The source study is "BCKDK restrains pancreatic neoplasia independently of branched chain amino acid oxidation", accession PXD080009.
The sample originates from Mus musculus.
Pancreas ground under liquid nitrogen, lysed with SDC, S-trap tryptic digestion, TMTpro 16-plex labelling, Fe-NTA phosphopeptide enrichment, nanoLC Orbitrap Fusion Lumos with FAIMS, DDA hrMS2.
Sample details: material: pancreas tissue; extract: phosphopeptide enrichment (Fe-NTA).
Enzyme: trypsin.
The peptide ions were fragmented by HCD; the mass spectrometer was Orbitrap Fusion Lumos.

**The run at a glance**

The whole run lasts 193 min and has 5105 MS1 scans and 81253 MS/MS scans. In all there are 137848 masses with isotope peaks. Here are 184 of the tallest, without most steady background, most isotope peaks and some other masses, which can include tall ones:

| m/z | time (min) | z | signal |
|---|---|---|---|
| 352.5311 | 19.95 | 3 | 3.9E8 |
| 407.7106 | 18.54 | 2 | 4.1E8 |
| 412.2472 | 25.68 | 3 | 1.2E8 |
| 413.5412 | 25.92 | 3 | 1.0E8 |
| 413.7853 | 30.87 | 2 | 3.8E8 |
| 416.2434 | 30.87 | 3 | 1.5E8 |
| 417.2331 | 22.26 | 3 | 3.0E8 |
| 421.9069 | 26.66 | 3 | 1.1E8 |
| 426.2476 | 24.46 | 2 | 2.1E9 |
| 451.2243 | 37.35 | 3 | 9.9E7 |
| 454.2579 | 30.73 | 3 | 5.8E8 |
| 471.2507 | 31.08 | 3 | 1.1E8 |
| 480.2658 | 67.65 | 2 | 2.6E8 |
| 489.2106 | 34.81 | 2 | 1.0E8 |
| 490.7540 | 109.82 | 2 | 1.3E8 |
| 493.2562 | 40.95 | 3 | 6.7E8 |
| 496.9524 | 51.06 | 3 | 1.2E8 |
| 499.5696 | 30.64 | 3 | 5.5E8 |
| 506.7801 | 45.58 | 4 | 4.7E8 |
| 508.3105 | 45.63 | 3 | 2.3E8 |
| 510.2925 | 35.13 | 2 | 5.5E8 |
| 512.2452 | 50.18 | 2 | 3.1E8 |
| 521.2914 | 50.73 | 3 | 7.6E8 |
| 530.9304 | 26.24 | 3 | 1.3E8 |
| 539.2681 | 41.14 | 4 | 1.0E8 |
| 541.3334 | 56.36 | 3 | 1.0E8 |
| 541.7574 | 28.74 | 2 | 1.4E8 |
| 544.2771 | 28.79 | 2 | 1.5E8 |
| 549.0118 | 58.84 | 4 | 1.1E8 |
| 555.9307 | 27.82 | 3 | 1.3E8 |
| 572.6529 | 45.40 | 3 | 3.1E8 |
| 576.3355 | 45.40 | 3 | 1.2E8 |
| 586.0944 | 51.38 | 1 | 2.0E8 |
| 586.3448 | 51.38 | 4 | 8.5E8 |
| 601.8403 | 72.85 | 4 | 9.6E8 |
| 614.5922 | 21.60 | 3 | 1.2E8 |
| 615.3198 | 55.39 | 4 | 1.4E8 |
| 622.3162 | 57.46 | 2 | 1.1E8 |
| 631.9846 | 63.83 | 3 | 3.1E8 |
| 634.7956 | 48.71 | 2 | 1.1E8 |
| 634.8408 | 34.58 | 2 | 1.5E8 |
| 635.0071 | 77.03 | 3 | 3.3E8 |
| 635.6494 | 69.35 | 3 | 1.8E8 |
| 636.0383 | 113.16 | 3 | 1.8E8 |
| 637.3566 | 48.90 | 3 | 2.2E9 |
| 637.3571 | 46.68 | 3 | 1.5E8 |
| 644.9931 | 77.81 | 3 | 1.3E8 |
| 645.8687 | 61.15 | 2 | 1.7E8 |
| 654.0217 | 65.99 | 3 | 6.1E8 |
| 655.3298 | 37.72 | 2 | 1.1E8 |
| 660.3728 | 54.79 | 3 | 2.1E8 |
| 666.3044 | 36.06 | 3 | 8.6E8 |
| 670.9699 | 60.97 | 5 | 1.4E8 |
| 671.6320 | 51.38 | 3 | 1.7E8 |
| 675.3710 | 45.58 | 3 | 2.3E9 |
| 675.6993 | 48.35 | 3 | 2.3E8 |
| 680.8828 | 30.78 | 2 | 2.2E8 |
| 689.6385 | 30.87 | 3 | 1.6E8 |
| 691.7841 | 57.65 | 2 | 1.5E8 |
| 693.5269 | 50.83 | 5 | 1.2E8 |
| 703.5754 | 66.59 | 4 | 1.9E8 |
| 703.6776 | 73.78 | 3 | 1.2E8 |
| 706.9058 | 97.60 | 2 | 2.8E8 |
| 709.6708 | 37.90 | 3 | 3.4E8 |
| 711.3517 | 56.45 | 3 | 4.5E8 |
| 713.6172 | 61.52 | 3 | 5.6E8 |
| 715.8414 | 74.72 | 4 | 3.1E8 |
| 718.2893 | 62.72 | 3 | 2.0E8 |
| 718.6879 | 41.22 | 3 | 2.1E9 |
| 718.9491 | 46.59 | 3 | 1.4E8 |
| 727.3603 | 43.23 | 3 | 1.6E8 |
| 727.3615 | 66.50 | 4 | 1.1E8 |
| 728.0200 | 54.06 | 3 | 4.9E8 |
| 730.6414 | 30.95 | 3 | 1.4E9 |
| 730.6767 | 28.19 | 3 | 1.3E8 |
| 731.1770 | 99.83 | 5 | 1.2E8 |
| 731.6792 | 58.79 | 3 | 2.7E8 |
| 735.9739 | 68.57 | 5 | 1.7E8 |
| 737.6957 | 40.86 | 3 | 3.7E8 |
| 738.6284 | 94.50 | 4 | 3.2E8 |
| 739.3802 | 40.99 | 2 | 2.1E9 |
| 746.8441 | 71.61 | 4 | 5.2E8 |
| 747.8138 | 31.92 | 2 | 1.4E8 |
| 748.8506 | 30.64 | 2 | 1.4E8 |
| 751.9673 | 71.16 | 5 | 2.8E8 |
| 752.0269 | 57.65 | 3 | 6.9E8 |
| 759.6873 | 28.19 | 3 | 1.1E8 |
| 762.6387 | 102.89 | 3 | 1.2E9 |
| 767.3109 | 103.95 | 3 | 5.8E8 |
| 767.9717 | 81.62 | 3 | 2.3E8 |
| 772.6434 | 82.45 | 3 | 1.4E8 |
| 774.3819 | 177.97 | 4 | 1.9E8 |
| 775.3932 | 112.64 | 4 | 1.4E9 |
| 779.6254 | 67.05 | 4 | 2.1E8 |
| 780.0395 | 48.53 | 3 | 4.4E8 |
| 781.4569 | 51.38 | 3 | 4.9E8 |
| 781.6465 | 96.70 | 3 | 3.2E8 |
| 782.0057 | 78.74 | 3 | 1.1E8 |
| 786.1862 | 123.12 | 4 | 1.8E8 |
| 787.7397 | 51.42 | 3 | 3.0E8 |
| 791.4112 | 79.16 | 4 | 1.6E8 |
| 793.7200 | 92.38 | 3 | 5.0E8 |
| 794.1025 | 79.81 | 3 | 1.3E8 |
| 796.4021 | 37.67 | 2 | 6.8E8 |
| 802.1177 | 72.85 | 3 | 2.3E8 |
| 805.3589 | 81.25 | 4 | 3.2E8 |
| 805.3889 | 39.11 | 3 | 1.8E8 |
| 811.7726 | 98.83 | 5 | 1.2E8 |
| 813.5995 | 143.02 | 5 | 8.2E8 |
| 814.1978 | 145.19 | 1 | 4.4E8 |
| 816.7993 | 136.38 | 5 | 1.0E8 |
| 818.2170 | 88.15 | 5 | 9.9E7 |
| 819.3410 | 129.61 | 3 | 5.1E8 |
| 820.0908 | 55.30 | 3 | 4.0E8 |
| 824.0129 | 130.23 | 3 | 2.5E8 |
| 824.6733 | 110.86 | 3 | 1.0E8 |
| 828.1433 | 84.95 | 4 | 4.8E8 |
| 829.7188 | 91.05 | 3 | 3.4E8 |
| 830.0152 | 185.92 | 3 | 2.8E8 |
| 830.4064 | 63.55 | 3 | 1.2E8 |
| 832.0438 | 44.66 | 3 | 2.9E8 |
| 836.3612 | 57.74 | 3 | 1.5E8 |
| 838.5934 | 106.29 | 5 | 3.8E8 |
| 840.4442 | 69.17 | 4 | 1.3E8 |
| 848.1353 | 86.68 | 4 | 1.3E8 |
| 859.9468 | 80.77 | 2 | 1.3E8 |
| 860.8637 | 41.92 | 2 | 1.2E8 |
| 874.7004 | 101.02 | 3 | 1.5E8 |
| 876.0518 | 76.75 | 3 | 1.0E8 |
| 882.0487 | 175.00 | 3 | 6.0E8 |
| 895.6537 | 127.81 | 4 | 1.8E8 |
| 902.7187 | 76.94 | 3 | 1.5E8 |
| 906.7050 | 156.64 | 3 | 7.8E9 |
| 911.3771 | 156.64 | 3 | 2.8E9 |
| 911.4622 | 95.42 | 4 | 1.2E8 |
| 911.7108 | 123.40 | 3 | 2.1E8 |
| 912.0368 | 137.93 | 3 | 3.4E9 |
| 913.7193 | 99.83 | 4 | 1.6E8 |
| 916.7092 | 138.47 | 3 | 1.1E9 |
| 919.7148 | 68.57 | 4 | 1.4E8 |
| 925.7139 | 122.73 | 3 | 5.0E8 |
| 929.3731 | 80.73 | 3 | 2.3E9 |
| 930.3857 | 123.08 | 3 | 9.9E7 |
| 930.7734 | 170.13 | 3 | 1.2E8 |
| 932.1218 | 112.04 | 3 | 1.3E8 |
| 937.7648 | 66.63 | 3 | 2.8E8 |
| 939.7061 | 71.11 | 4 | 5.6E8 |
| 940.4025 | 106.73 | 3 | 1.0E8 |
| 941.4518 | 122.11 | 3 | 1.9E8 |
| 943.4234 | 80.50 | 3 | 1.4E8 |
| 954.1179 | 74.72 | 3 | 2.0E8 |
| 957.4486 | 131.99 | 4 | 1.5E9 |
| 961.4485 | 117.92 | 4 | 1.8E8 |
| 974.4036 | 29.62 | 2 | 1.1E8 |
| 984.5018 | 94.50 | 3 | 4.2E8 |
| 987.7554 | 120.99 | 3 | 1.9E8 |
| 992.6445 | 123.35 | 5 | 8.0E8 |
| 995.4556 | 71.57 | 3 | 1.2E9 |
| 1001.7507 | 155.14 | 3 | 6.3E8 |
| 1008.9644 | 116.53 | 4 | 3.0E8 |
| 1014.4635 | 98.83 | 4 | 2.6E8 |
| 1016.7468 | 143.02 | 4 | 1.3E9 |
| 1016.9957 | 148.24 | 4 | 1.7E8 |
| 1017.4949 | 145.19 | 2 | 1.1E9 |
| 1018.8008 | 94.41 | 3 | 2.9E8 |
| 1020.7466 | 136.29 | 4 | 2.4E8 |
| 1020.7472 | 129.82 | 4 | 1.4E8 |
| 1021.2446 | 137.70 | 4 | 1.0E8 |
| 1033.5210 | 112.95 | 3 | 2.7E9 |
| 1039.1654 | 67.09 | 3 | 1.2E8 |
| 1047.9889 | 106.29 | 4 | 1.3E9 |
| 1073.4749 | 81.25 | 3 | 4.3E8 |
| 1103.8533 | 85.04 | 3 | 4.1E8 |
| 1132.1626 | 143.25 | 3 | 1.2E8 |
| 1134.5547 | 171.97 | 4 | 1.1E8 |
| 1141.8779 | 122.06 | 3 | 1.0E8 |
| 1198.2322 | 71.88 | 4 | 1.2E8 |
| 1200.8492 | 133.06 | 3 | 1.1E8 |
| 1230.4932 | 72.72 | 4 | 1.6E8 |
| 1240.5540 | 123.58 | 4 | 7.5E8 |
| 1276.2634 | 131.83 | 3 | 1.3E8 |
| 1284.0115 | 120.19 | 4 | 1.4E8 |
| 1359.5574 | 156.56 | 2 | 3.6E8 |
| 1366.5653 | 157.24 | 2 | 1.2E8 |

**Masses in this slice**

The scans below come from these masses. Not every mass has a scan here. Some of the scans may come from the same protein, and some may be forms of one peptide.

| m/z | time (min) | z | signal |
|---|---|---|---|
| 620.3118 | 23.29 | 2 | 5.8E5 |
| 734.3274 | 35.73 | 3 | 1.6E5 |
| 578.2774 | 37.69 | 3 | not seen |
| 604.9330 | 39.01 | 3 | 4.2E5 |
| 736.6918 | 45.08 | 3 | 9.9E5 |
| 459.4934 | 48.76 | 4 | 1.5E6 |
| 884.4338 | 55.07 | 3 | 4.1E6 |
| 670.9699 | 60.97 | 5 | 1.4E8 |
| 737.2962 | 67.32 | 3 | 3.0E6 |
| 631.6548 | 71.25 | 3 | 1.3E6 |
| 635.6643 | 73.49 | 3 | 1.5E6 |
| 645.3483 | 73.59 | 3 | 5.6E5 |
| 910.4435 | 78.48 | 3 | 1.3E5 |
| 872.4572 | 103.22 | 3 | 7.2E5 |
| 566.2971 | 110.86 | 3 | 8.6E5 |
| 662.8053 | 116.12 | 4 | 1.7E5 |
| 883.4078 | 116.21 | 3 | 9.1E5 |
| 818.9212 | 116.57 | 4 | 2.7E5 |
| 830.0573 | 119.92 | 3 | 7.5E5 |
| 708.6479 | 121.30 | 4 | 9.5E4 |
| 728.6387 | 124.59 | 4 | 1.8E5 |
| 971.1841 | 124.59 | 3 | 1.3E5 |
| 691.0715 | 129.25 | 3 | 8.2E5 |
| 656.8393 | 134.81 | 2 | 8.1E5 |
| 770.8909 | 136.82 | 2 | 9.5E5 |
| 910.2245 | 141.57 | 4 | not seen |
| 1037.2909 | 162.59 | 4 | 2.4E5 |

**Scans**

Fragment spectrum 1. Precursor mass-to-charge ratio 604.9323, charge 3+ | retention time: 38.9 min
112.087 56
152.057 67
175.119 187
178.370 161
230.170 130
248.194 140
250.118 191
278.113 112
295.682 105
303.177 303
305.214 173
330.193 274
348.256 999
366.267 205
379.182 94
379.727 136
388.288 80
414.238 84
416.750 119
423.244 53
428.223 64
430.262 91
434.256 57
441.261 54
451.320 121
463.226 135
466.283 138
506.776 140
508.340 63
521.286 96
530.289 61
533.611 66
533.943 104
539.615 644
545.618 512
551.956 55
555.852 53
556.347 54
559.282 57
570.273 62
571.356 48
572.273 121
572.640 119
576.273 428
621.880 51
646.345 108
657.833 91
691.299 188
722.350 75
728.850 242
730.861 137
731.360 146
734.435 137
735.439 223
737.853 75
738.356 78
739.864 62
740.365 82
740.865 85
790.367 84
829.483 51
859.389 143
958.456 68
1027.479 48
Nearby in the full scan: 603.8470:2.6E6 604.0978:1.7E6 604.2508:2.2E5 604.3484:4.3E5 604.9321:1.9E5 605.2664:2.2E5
Best candidate: (tmtpro)-ERS(ph)VS(ph)VDSGEQR
Reliability: 0.99
Interpreted peaks:
Imm-R-NH3: 112.087
y1: 175.119
b2²⁺: 295.682
y2: 303.177
tag ion: 305.214
b3-H3PO4²⁺: 330.193
b3²⁺: 379.182
b4-H3PO4²⁺: 379.727
b1: 434.256
b5-H3PO4²⁺: 463.226
b7-H3PO4²⁺: 570.273
precursor-H3PO4³⁺: 572.273
y5: 576.273
y6: 691.299
y7: 790.367
y8-H3PO4: 859.389
y9-H3PO4: 958.456

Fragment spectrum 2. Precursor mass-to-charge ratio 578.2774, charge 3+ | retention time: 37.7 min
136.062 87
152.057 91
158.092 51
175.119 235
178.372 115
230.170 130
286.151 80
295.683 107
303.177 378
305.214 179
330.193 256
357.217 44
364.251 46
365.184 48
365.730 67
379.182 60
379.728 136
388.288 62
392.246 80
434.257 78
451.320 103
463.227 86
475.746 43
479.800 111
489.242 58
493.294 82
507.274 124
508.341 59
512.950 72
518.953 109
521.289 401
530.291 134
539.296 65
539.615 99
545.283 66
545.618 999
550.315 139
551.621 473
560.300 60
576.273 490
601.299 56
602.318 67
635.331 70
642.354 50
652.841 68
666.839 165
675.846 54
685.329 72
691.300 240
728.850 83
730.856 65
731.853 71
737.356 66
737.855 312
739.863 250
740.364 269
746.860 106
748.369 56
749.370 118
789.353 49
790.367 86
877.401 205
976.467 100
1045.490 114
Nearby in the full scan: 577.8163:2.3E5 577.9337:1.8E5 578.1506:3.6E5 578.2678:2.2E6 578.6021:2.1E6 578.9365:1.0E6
Compared with scan 1, this peptide measures about 79.96 Da lighter. The peaks in common include that scan's b1, b2²⁺, b3²⁺, y1, y2, y5, y6 and y7.
Best candidate: (tmtpro)-ERS(ph)VSVDSGEQR
Reliability: 0.99
Interpreted peaks:
y1-NH3: 158.092
y1: 175.119
y2-NH3: 286.151
b2²⁺: 295.683
y2: 303.177
tag ion: 305.214
b3-H3PO4²⁺: 330.193
b3²⁺: 379.182
b4-H3PO4²⁺: 379.728
b1: 434.257
b5-H2O²⁺: 463.227
y4: 489.242
b7-H3PO4²⁺: 530.291
precursor-H3PO4³⁺: 545.618
y5: 576.273
y11-H3PO4²⁺: 601.299
b9-H3PO4²⁺: 602.318
b10-H3PO4²⁺: 666.839
y6: 691.300
y7: 790.367
y8: 877.401
y9: 976.467
y10-H3PO4: 1045.490

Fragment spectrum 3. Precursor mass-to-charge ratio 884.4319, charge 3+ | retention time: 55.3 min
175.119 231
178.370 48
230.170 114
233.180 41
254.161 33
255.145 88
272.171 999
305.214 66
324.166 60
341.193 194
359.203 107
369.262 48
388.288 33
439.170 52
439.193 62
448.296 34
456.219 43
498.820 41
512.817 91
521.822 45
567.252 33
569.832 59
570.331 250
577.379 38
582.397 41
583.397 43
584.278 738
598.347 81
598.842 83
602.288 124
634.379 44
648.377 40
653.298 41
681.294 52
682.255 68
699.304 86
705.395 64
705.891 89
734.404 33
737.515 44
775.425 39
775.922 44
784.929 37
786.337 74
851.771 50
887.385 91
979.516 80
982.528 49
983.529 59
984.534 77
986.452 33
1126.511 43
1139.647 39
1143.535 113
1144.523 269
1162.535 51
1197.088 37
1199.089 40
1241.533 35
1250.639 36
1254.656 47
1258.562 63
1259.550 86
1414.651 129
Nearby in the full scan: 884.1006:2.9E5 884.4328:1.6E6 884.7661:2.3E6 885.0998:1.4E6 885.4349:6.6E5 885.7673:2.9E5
Best candidate: not identified

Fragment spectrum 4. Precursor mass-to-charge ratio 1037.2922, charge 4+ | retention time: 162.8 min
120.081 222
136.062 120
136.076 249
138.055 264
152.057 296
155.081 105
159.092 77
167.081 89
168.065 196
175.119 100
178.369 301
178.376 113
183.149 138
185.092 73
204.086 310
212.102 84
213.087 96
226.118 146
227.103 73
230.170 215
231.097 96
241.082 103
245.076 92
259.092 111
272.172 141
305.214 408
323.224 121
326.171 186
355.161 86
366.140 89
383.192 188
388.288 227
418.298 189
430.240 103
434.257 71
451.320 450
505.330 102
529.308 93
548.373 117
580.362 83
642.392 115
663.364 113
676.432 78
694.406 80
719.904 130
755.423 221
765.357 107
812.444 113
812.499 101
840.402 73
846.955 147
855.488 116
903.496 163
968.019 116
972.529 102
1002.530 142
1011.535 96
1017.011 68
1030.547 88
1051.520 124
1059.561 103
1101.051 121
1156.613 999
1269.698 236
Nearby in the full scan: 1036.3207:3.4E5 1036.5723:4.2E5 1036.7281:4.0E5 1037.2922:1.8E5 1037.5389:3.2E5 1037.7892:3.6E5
Best candidate: (tmtpro)-SEEDK(tmtpro)QLANS(ph)LESVGPIDYILPSC(cam)GIIVSAPR
Reliability: 0.98
Interpreted peaks:
Imm-Y: 136.076
y1: 175.119
y2: 272.172
tag ion: 305.214
internal-PID: 326.171
internal-GPID: 383.192
y4: 430.240
y5: 529.308
y6: 642.392
b6²⁺: 663.364
b7²⁺: 719.904
b8²⁺: 755.423
b4: 765.357
b9²⁺: 812.444
y8: 812.499
b10-H3PO4²⁺: 846.955
b11-H3PO4²⁺: 903.496
b12-H3PO4²⁺: 968.019
y9: 972.529
b13-H3PO4²⁺: 1011.535
b12²⁺: 1017.011
b13-H2O²⁺: 1051.520
y10: 1059.561
b14-H2O²⁺: 1101.051
y11: 1156.613
y12: 1269.698

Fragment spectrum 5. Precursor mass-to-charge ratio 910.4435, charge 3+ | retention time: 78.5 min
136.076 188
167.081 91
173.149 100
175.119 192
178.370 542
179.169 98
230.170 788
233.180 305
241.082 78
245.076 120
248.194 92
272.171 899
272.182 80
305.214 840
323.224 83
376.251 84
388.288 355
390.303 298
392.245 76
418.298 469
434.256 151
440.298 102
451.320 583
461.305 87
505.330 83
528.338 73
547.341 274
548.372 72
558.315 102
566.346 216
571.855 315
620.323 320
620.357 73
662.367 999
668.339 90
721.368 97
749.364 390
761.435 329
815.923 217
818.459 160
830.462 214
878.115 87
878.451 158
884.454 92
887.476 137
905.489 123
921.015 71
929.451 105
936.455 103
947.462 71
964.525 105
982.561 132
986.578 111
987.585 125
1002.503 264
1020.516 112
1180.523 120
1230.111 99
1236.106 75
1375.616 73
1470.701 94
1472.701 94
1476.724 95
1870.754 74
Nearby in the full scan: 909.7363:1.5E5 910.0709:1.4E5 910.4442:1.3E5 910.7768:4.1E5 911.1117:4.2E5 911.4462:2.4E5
Best candidate: no confident match

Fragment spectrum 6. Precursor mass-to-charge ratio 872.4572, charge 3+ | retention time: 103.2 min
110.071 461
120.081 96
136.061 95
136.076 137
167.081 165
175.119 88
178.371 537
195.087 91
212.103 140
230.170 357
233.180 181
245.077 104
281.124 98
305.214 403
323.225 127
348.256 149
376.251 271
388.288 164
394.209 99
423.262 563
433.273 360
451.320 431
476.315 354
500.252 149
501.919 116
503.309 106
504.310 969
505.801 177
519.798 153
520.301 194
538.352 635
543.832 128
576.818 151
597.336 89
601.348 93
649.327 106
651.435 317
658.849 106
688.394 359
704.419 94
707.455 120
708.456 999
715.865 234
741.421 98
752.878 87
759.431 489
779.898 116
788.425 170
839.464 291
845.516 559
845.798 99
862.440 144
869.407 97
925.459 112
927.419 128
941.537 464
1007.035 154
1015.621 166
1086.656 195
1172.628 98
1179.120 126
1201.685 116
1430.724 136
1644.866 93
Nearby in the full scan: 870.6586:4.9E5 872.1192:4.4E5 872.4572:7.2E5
Best candidate: (tmtpro)-AGAPSALS(ph)PNYDAGLHGLSK(tmtpro) as its M+1 isotope
Reliability: 0.99
Interpreted peaks:
Imm-H: 110.071
Imm-Y: 136.076
internal-HG: 195.087
internal-PN: 212.103
tag ion: 305.214
a1: 348.256
b1: 376.251
y5²⁺: 423.262
b2: 433.273
y1: 451.320
a3: 476.315
b3: 504.310
y2: 538.352
y8²⁺: 543.832
y9²⁺: 601.348
y3: 651.435
b5: 688.394
y4: 708.456
b6-H2O: 741.421
b6: 759.431
y12²⁺: 788.425
precursor-H3PO4³⁺: 839.464
y5: 845.516
b8-H3PO4: 941.537
y17-H3PO4²⁺: 1007.035
y7: 1015.621
y8: 1086.656
y9: 1201.685
b12-H3PO4: 1430.724
y13-H3PO4: 1644.866

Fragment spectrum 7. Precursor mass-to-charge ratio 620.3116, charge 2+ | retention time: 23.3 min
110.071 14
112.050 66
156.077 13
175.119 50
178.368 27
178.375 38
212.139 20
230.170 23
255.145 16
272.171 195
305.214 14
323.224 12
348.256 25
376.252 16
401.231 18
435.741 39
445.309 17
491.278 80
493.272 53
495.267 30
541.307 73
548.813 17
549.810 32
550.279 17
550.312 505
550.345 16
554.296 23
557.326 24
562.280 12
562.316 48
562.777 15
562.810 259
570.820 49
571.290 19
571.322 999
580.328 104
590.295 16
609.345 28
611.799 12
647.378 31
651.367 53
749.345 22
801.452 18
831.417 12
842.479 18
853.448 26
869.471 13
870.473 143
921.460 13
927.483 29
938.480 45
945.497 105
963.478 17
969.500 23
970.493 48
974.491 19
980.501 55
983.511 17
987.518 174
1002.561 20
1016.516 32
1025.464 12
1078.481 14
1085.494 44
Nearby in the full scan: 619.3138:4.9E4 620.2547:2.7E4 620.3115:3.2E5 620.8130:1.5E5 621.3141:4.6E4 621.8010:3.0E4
Best candidate: unidentified

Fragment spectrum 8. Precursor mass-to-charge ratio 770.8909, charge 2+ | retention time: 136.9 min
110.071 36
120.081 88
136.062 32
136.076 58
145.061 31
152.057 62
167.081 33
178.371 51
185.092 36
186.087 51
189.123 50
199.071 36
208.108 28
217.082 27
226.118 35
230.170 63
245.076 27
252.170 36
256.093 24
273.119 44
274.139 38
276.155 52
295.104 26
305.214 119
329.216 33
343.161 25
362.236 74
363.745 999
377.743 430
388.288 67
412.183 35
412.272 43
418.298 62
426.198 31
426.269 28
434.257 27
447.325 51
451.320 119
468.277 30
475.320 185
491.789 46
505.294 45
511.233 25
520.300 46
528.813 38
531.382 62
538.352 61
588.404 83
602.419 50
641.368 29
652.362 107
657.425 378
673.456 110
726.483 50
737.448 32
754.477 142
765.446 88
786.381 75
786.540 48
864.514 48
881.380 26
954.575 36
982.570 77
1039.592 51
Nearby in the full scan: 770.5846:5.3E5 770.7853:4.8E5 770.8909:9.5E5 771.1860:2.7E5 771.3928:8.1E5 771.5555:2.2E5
Best candidate: (tmtpro)-GLLS(ph)PPMGQSGL
Reliability: 0.99
Interpreted peaks:
y2: 189.123
internal-GQS: 273.119
y3: 276.155
tag ion: 305.214
b1: 362.236
a2: 447.325
b2: 475.320
internal-PPMGQ: 511.233
b3: 588.404
b4-H3PO4: 657.425
b5-H3PO4: 754.477
y8: 786.381
b7-H3PO4: 982.570
b8-H3PO4: 1039.592

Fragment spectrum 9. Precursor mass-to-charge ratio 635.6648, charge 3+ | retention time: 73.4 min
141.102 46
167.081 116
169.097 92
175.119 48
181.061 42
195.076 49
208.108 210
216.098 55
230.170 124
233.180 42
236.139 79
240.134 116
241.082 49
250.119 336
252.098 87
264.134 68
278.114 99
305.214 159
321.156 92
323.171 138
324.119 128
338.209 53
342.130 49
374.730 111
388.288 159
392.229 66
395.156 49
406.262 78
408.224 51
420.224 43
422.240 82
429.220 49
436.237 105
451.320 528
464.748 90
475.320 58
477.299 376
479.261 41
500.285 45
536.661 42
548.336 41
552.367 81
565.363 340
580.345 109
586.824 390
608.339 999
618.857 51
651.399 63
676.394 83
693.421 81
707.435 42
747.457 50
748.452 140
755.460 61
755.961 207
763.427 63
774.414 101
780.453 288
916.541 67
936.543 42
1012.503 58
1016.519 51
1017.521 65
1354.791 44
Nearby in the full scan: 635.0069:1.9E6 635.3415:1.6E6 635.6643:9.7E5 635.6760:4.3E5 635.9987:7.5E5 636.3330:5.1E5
Best candidate: (tmtpro)-TAMPS(ph)PGVSQNK(tmtpro)
Reliability: 0.99
Interpreted peaks:
internal-SQ: 216.098
tag ion: 305.214
b1: 406.262
y1: 451.320
b2: 477.299
y2-NH3: 548.336
y2: 565.363
a3: 580.345
b3: 608.339
y3-NH3: 676.394
y3: 693.421
y4-NH3: 763.427
b5-H3PO4: 774.414
y4: 780.453
y6: 936.543

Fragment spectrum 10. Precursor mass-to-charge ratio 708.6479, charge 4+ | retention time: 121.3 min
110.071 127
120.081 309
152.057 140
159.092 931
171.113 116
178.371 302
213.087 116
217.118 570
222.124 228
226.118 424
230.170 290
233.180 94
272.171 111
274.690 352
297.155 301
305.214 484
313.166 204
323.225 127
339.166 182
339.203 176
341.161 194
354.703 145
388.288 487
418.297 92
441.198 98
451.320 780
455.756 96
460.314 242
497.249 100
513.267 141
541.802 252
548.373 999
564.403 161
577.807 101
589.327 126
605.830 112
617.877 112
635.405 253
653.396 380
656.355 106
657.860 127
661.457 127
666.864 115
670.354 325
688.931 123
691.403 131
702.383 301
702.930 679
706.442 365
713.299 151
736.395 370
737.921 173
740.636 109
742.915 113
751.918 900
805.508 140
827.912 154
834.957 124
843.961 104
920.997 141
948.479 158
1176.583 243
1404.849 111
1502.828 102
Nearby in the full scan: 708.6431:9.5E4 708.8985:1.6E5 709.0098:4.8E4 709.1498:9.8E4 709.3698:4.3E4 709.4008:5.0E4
Best candidate: (tmtpro)-LK(tmtpro)S(ph)PSMAVPSPGWVASPK(tmtpro)
Reliability: 0.98
Interpreted peaks:
Imm-W: 159.092
internal-AV: 171.113
y2²⁺: 274.690
tag ion: 305.214
internal-PSPG: 339.166
internal-PGW: 341.161
b1: 418.297
y1: 451.320
b3-H3PO4²⁺: 460.314
y2: 548.373
b6-H3PO4²⁺: 617.877
y3: 635.405
b7-H3PO4²⁺: 653.396
b6-H2O²⁺: 657.860
b6²⁺: 666.864
b7²⁺: 702.383
b8-H3PO4²⁺: 702.930
y4: 706.442
b8-H2O²⁺: 742.915
b8²⁺: 751.918
y5: 805.508
b10-H2O²⁺: 834.957
b10²⁺: 843.961
b12²⁺: 920.997
b8-H3PO4: 1404.849
b8: 1502.828

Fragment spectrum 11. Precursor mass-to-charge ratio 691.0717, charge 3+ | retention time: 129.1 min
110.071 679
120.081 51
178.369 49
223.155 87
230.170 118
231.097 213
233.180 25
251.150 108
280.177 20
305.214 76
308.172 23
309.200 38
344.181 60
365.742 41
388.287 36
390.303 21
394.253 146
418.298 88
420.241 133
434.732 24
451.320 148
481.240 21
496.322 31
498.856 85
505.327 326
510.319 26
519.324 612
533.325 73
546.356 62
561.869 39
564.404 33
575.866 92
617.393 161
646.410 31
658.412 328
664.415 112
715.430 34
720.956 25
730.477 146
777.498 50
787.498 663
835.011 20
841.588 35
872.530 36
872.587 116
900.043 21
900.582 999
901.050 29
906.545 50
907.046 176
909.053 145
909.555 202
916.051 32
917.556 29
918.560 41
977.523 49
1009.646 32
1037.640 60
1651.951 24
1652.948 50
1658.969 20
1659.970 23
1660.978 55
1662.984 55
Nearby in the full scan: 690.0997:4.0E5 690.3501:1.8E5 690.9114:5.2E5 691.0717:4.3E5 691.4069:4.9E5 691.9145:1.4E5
Best candidate: (tmtpro)-DILS(ph)FDK(tmtpro)IK(tmtpro)
Reliability: 0.99
Interpreted peaks:
Imm-F: 120.081
tag ion: 305.214
b1: 420.241
y1: 451.320
y3²⁺: 498.856
a2: 505.327
b2: 533.325
y2: 564.404
b3: 646.410
precursor-H3PO4³⁺: 658.412
y6-H3PO4²⁺: 664.415
b4-H3PO4: 715.430
y7-H3PO4²⁺: 720.956
y8-H3PO4²⁺: 777.498
b6-H3PO4: 977.523

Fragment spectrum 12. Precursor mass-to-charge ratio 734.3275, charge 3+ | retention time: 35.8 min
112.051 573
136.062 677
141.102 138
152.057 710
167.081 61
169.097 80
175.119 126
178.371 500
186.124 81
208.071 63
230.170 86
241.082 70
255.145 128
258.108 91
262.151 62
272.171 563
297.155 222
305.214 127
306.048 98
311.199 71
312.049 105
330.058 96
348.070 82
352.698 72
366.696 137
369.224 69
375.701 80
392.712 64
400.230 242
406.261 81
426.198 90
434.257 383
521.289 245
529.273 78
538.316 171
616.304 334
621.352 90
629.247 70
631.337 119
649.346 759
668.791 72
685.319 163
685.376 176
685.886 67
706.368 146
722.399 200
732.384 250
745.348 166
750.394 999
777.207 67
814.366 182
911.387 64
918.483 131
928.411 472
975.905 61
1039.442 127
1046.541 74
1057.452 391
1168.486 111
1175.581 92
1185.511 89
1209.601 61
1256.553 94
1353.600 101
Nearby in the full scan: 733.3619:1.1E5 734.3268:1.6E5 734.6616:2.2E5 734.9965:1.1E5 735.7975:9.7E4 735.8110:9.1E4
Best candidate: (tmtpro)-ESQTPAQENS(ph)ESEQPR
Reliability: 0.99
Interpreted peaks:
internal-PA-CO: 141.102
internal-PA: 169.097
y1: 175.119
y2-NH3: 255.145
internal-QE: 258.108
y2: 272.171
internal-PAQ: 297.155
tag ion: 305.214
y3: 400.230
a1: 406.261
internal-PAQE: 426.198
b1: 434.257
b2: 521.289
y4: 529.273
y5: 616.304
a3: 621.352
b3-H2O: 631.337
b3: 649.346
a4: 722.399
b4-H2O: 732.384
y6: 745.348
b4: 750.394
y7-H3PO4: 814.366
b6: 918.483
y8-H3PO4: 928.411
b7: 1046.541
y9-H3PO4: 1057.452
b8: 1175.581
y10-H3PO4: 1185.511
y11-H3PO4: 1256.553
y12-H3PO4: 1353.600

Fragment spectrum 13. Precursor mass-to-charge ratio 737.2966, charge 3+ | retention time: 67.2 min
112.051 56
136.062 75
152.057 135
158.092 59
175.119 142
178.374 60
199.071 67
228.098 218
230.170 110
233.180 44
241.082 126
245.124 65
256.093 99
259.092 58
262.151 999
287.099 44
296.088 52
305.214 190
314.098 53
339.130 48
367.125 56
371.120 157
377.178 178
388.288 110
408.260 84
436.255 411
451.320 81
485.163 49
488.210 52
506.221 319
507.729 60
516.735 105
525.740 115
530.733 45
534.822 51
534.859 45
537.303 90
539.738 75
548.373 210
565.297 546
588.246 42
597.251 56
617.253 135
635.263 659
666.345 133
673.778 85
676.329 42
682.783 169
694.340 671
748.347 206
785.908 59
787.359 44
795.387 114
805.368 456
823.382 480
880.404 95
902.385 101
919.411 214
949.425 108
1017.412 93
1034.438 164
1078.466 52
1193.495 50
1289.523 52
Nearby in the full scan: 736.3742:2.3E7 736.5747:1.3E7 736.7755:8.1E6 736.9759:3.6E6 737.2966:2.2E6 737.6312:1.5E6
Best candidate: (tmtpro)-MEEEGS(ph)EDNGLEEDSR
Reliability: 0.99
Interpreted peaks:
y1-NH3: 158.092
y1: 175.119
internal-EE-H2O: 241.082
y2-NH3: 245.124
internal-EE: 259.092
y2: 262.151
internal-DNG: 287.099
tag ion: 305.214
y3: 377.178
a1: 408.260
b1: 436.255
y4-H2O: 488.210
y4: 506.221
a2: 537.303
b2: 565.297
y5-H2O: 617.253
y5: 635.263
a3: 666.345
b3-H2O: 676.329
b3: 694.340
y6: 748.347
y7-H2O: 787.359
a4: 795.387
y7: 805.368
b4: 823.382
b5: 880.404
y8-NH3: 902.385
y8: 919.411
b6-H3PO4: 949.425
y9-NH3: 1017.412
y9: 1034.438
b7-H3PO4: 1078.466
b8-H3PO4: 1193.495
y12-H3PO4: 1289.523

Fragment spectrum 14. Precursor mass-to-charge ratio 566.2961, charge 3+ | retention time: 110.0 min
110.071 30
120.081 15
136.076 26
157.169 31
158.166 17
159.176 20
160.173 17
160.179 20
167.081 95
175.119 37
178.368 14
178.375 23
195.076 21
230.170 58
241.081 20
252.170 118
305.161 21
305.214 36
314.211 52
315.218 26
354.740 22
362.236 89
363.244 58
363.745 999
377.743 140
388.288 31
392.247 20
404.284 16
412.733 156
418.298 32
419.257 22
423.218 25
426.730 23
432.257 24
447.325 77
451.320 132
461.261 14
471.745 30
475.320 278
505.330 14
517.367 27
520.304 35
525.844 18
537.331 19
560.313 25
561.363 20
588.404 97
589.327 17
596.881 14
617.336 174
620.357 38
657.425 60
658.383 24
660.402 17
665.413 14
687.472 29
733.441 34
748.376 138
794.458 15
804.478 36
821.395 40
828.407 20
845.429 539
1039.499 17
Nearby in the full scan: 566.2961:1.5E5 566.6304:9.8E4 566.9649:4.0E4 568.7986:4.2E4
Relative to scan 8, the neutral mass is about 156.10 Da heavier. Shared peaks include scan 8's b1, b2 and b3. Moved by the same mass: that scan's y3 to 432.257 (y4 here).
Best candidate: (tmtpro)-GLLS(ph)PPMGQSGLR
Reliability: 0.99
Interpreted peaks:
y1: 175.119
tag ion: 305.214
b1: 362.236
y8²⁺: 423.218
y4: 432.257
a2: 447.325
y9²⁺: 471.745
b2: 475.320
y5: 560.313
b3: 588.404
y6: 617.336
b4-H3PO4: 657.425
y7: 748.376
y8-NH3: 828.407
y8: 845.429

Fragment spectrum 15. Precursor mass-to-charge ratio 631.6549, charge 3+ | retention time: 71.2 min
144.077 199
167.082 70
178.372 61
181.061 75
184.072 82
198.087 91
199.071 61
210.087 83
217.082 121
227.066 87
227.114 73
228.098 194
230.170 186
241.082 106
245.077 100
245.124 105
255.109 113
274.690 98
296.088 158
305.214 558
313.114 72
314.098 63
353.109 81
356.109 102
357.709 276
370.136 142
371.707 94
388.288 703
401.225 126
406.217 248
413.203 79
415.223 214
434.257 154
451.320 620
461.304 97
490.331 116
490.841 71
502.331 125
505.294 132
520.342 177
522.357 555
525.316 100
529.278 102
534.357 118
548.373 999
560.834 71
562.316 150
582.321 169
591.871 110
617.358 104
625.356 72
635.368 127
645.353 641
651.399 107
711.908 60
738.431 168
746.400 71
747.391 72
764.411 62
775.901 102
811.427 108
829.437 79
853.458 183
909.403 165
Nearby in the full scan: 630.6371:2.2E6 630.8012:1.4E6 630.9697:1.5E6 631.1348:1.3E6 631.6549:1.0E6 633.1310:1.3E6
Best candidate: (tmtpro)-EAGT(ph)PSLDSEAK(tmtpro)
Reliability: 0.99
Interpreted peaks:
tag ion: 305.214
internal-PSLD: 413.203
b1: 434.257
y1: 451.320
b2: 505.294
y2: 522.357
b3: 562.316
b4-H3PO4: 645.353
y3: 651.399
y4: 738.431
b6-H3PO4: 829.437
y5: 853.458
b6-H2O: 909.403

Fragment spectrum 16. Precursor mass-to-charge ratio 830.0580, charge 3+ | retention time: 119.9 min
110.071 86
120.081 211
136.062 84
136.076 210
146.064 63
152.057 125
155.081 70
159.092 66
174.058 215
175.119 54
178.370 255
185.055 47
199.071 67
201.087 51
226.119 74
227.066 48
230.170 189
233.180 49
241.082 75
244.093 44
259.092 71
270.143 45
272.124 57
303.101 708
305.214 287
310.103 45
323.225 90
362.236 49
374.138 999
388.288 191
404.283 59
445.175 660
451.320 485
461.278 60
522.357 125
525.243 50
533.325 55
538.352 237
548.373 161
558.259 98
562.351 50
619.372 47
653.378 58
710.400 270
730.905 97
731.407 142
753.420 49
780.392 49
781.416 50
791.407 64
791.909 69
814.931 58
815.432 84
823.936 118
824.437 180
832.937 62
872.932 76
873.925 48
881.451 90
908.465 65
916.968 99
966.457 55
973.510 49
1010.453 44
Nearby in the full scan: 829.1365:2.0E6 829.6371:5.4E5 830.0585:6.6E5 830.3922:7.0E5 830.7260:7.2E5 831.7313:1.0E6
Best candidate: (ac)-MEAALADGEPDRSS(ph)LLGDSK(tmtpro)
Reliability: 0.60
Alternative assignments: (ac)-MEAALADGEPDRS(ph)SLLGDSK(tmtpro) [0.40]
Too few site-determining ions to place the modification firmly.
Interpreted peaks (first sequence):
a1: 146.064
b1: 174.058
internal-EA: 201.087
internal-ADG: 244.093
internal-EAA: 272.124
b2: 303.101
tag ion: 305.214
b3: 374.138
b4: 445.175
y1: 451.320
y2: 538.352
b5: 558.259
y3: 653.378
y4: 710.400
y11-H3PO4²⁺: 730.905
y11-H3PO4²⁺+i: 731.407
y13-H3PO4²⁺: 823.936
y13-H3PO4²⁺+i: 824.437
y13²⁺: 872.932
y14-H3PO4²⁺: 881.451
y15-H3PO4²⁺: 916.968
y16-H3PO4²⁺: 973.510

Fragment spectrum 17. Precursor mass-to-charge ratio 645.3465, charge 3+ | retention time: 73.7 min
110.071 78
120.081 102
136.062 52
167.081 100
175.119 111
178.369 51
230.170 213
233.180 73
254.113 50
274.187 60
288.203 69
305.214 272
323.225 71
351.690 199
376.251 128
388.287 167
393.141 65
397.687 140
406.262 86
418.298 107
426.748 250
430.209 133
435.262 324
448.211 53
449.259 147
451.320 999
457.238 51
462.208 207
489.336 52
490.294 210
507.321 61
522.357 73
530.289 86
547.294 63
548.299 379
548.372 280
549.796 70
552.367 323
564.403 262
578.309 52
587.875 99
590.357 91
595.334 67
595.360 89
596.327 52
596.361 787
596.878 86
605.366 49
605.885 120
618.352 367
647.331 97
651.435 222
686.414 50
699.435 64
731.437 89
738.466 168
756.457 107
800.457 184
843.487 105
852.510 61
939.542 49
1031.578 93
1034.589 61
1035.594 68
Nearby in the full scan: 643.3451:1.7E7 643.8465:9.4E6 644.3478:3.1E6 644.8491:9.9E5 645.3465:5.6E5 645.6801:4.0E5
Best candidate: (tmtpro)-ANQIS(ph)PSNSSLK(tmtpro)
Reliability: 0.99
Interpreted peaks:
tag ion: 305.214
b1: 376.251
y1: 451.320
b2: 490.294
y2: 564.403
a3: 590.357
b3: 618.352
y3: 651.435
b4: 731.437
y4: 738.466
b5-H3PO4: 800.457
y5: 852.510
y6: 939.542

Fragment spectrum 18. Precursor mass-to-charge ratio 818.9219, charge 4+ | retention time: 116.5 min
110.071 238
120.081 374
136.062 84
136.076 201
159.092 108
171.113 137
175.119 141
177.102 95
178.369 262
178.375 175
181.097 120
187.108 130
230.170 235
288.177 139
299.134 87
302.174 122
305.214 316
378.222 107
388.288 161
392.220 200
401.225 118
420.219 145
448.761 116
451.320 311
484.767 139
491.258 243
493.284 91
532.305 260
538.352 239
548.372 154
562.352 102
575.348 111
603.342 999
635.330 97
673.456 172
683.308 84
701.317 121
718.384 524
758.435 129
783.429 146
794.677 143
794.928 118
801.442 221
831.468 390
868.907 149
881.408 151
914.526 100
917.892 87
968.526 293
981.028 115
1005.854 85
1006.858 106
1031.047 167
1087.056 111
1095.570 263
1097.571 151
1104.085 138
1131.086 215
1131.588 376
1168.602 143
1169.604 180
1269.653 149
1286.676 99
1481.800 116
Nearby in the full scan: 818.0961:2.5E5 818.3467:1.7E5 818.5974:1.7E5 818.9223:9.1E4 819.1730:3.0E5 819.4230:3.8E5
Best candidate: (tmtpro)-S(ph)ASAPTLAETEK(tmtpro)ETAEHLNLAGTSR
Reliability: 0.80
Alternative assignments: (tmtpro)-SAS(ph)APTLAETEK(tmtpro)ETAEHLNLAGTSR [0.15]
Too few site-determining ions to place the modification firmly.
Interpreted peaks (first sequence):
Imm-H: 110.071
y1: 175.119
tag ion: 305.214
y4: 420.219
y9²⁺: 484.767
y5: 491.258
b3-H3PO4: 532.305
internal-EK(tmtpro): 562.352
b4-H3PO4: 603.342
y12²⁺: 635.330
b4-H2O: 683.308
b4: 701.317
y7: 718.384
b6-H3PO4: 801.442
y8: 831.468
b6-H2O: 881.408
b7-H3PO4: 914.526
y9: 968.526
y16²⁺: 1031.047
y17-NH3²⁺: 1087.056
y17²⁺: 1095.570
y10: 1097.571
b16-H3PO4²⁺: 1104.085
y18²⁺: 1131.086
y18²⁺+i: 1131.588
y11: 1168.602
y11+i: 1169.604
y12: 1269.653
y21²⁺: 1286.676

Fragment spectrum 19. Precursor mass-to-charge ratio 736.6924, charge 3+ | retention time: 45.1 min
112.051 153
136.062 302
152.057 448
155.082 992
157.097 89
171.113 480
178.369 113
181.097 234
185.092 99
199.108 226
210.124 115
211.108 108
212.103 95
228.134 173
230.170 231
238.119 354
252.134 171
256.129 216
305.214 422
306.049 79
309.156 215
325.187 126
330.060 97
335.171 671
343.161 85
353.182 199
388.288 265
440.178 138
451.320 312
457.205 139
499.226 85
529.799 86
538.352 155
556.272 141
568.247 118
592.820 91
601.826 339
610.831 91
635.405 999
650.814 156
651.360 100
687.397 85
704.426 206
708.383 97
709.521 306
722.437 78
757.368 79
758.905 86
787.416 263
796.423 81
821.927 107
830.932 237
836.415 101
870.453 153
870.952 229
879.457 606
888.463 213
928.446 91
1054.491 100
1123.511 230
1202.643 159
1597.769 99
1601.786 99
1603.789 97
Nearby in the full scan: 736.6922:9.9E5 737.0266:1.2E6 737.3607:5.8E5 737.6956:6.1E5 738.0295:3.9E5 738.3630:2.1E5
Best candidate: no peptide assigned

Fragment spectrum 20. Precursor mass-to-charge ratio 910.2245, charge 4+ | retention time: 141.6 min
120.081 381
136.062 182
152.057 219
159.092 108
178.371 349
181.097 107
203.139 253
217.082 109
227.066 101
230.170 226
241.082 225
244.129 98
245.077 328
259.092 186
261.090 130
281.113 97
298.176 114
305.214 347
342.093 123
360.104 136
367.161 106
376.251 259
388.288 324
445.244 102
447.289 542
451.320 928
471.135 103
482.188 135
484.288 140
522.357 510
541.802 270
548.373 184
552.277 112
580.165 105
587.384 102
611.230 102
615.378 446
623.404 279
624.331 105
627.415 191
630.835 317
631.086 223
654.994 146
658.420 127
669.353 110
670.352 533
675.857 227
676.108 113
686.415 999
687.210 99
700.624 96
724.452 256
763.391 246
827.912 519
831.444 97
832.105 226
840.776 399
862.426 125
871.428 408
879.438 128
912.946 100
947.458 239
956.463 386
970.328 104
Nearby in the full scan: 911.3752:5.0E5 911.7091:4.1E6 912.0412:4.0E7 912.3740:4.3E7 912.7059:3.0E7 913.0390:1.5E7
Best candidate: unidentified

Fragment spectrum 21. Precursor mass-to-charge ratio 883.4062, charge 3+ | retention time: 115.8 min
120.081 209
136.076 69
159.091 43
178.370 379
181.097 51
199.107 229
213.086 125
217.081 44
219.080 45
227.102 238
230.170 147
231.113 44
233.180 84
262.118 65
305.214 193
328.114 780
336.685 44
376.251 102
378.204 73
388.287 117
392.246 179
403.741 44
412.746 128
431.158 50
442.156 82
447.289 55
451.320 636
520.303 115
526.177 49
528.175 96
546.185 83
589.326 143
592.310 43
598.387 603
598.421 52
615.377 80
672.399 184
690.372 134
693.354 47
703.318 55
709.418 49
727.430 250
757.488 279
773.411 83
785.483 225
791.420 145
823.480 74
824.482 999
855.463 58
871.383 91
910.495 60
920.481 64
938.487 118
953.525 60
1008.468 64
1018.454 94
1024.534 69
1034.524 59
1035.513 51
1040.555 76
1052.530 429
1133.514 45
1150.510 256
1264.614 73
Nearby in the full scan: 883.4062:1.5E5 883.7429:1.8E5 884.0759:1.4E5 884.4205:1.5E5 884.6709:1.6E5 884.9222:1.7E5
Best candidate: (tmtpro)-SQS(ph)TTFNPDDMSEPEFK(tmtpro)
Reliability: 0.85
Alternative assignments: (tmtpro)-SQST(ph)TFNPDDMSEPEFK(tmtpro) [0.10]
Too few site-determining ions to place the modification firmly.
Interpreted peaks (first sequence):
Imm-F: 120.081
internal-EP-CO: 199.107
internal-PD: 213.086
internal-SE: 217.081
internal-MS: 219.080
internal-EP: 227.102
internal-FN: 262.118
tag ion: 305.214
internal-PDD: 328.114
b1: 392.246
y4-H2O²⁺: 403.741
y4²⁺: 412.746
internal-NPDD: 442.156
y1: 451.320
b2: 520.303
internal-PDDMS: 546.185
b3-H3PO4: 589.326
y2: 598.387
b4-H3PO4: 690.372
y3-H2O: 709.418
y3: 727.430
b5-H3PO4: 791.420
y4: 824.482
b5-H2O: 871.383
b6-H3PO4: 938.487
y5: 953.525
b6-H2O: 1018.454
y6: 1040.555
b7-H3PO4: 1052.530
b7: 1150.510
b9-H3PO4: 1264.614

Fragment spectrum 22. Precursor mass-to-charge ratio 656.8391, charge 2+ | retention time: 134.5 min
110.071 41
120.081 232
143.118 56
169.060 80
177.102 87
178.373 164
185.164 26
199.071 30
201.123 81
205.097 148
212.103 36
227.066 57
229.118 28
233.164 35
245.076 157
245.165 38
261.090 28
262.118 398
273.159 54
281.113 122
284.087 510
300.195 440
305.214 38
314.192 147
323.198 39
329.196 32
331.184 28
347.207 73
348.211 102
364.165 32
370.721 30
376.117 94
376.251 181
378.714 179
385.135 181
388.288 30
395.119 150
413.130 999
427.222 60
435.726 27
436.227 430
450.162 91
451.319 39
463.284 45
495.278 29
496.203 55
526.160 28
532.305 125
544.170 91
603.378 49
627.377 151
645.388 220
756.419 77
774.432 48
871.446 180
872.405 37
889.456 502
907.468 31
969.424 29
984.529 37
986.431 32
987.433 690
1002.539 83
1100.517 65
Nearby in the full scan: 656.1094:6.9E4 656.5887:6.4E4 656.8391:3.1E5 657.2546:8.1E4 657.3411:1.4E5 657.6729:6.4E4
Best candidate: not identified

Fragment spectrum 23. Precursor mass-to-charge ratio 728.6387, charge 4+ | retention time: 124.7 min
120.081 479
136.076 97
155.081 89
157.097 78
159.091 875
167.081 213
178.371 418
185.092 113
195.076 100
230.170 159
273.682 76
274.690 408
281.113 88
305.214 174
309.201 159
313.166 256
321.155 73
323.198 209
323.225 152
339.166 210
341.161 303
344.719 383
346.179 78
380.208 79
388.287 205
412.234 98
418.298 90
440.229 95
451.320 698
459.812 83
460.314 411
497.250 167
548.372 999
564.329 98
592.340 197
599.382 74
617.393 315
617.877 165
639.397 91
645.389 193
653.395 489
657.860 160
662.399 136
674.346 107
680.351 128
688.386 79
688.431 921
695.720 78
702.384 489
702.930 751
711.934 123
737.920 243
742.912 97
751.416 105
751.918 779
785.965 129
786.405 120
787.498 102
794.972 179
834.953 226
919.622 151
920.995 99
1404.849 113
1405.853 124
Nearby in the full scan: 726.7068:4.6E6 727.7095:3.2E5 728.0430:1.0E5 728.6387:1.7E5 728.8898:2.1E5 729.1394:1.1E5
Compared with scan 10, this peptide measures about 79.96 Da heavier. Recurring here: that scan's b1, b7²⁺, b8²⁺, b12²⁺, y1, y2 and y2²⁺. Moved by the same mass: that scan's y4 to 786.405.
Best candidate: (tmtpro)-LK(tmtpro)S(ph)PSMAVPSPGWVAS(ph)PK(tmtpro)
Reliability: 0.98
Interpreted peaks:
internal-PG: 155.081
internal-PS-CO: 157.097
Imm-W: 159.091
internal-PS-H2O: 167.081
internal-PS: 185.092
y2²⁺: 274.690
tag ion: 305.214
y3-H3PO4²⁺: 309.201
internal-PSPG: 339.166
internal-PGW: 341.161
y4-H3PO4²⁺: 344.719
b1: 418.298
internal-PGWV: 440.229
y1: 451.320
b3-H3PO4²⁺: 460.314
y2: 548.372
y8-H3PO4²⁺: 564.329
b5-H2O²⁺: 592.340
y3-H3PO4: 617.393
b6-H3PO4²⁺: 617.877
b7-H3PO4²⁺: 653.395
b6-H2O²⁺: 657.860
y4-H3PO4: 688.431
b7²⁺: 702.384
b8-H3PO4²⁺: 702.930
b8-H2O²⁺: 742.912
b8²⁺: 751.918
y4: 786.405
y5-H3PO4: 787.498
b10-H3PO4²⁺: 794.972
b10-H2O²⁺: 834.953
b3-H3PO4: 919.622
b12²⁺: 920.995
b8-H3PO4: 1404.849
b8-H3PO4+i: 1405.853

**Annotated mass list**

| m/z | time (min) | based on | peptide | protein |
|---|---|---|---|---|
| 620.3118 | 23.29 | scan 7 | no label | - |
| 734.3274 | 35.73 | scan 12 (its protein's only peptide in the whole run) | (tmtpro)-ESQTPAQENS(ph)ESEQPR | Ttf1 (rests on one peptide) |
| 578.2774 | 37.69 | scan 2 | (tmtpro)-ERS(ph)VSVDSGEQR | Bcl9l |
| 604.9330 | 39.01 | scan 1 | (tmtpro)-ERS(ph)VS(ph)VDSGEQR | Bcl9l |
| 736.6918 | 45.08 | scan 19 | no label | - |
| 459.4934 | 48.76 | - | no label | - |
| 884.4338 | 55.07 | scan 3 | no label | - |
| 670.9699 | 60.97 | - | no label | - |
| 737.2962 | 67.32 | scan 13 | (tmtpro)-MEEEGS(ph)EDNGLEEDSR | Safb2 |
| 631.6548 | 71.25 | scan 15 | (tmtpro)-EAGT(ph)PSLDSEAK(tmtpro) | Bcl9l |
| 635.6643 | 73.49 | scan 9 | (tmtpro)-TAMPS(ph)PGVSQNK(tmtpro) | Bcl9l |
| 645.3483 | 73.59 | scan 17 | (tmtpro)-ANQIS(ph)PSNSSLK(tmtpro) | Bcl9l |
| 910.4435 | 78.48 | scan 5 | no label | - |
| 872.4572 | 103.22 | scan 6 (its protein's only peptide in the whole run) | (tmtpro)-AGAPSALS(ph)PNYDAGLHGLSK(tmtpro) as its M+1 isotope | Tcf3 (or a close relative) (rests on one peptide) |
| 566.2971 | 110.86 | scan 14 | (tmtpro)-GLLS(ph)PPMGQSGLR | Bcl9l |
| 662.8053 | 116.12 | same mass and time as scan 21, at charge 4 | (tmtpro)-SQS(ph)TTFNPDDMSEPEFK(tmtpro) (site uncertain) | Ppfibp1 |
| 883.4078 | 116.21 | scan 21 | (tmtpro)-SQS(ph)TTFNPDDMSEPEFK(tmtpro) (site uncertain) | Ppfibp1 |
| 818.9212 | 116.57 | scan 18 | (tmtpro)-S(ph)ASAPTLAETEK(tmtpro)ETAEHLNLAGTSR (site uncertain) | a variant or close relative of Ppfibp1 |
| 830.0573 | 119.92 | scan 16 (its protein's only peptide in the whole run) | (ac)-MEAALADGEPDRSS(ph)LLGDSK(tmtpro) (site uncertain) | Osbpl8 (rests on one peptide) |
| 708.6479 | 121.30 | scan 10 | (tmtpro)-LK(tmtpro)S(ph)PSMAVPSPGWVASPK(tmtpro) | Bcl9l |
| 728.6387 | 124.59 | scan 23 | (tmtpro)-LK(tmtpro)S(ph)PSMAVPSPGWVAS(ph)PK(tmtpro) | Bcl9l |
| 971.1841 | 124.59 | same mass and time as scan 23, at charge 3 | (tmtpro)-LK(tmtpro)S(ph)PSMAVPSPGWVAS(ph)PK(tmtpro) | Bcl9l |
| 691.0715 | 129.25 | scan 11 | (tmtpro)-DILS(ph)FDK(tmtpro)IK(tmtpro) | Safb2 |
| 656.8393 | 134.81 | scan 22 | no label | - |
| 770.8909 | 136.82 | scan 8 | (tmtpro)-GLLS(ph)PPMGQSGL | Bcl9l |
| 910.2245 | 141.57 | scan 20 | no label | - |
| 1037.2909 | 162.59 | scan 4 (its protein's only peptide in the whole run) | (tmtpro)-SEEDK(tmtpro)QLANS(ph)LESVGPIDYILPSC(cam)GIIVSAPR | Inpp5f (rests on one peptide) |

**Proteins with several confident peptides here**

- Scans 1, 2, 8, 9, 10, 14, 15, 17 and 23: 7 peptides of B-cell CLL/lymphoma 9-like protein (Bcl9l, Q67FY2). These scans cover residues 84-95, 114-137, 744-756 and 992-1021 of its 1494 residues.
- Scans 11 and 13: 2 peptides of Scaffold attachment factor B2 (Safb2, Q80YR5). These scans cover residues 90-105 and 652-660 of its 991 residues.
- Scans 18 and 21: 2 peptides of Liprin-beta-1 (Ppfibp1, Q8C8U0) or of its close relatives.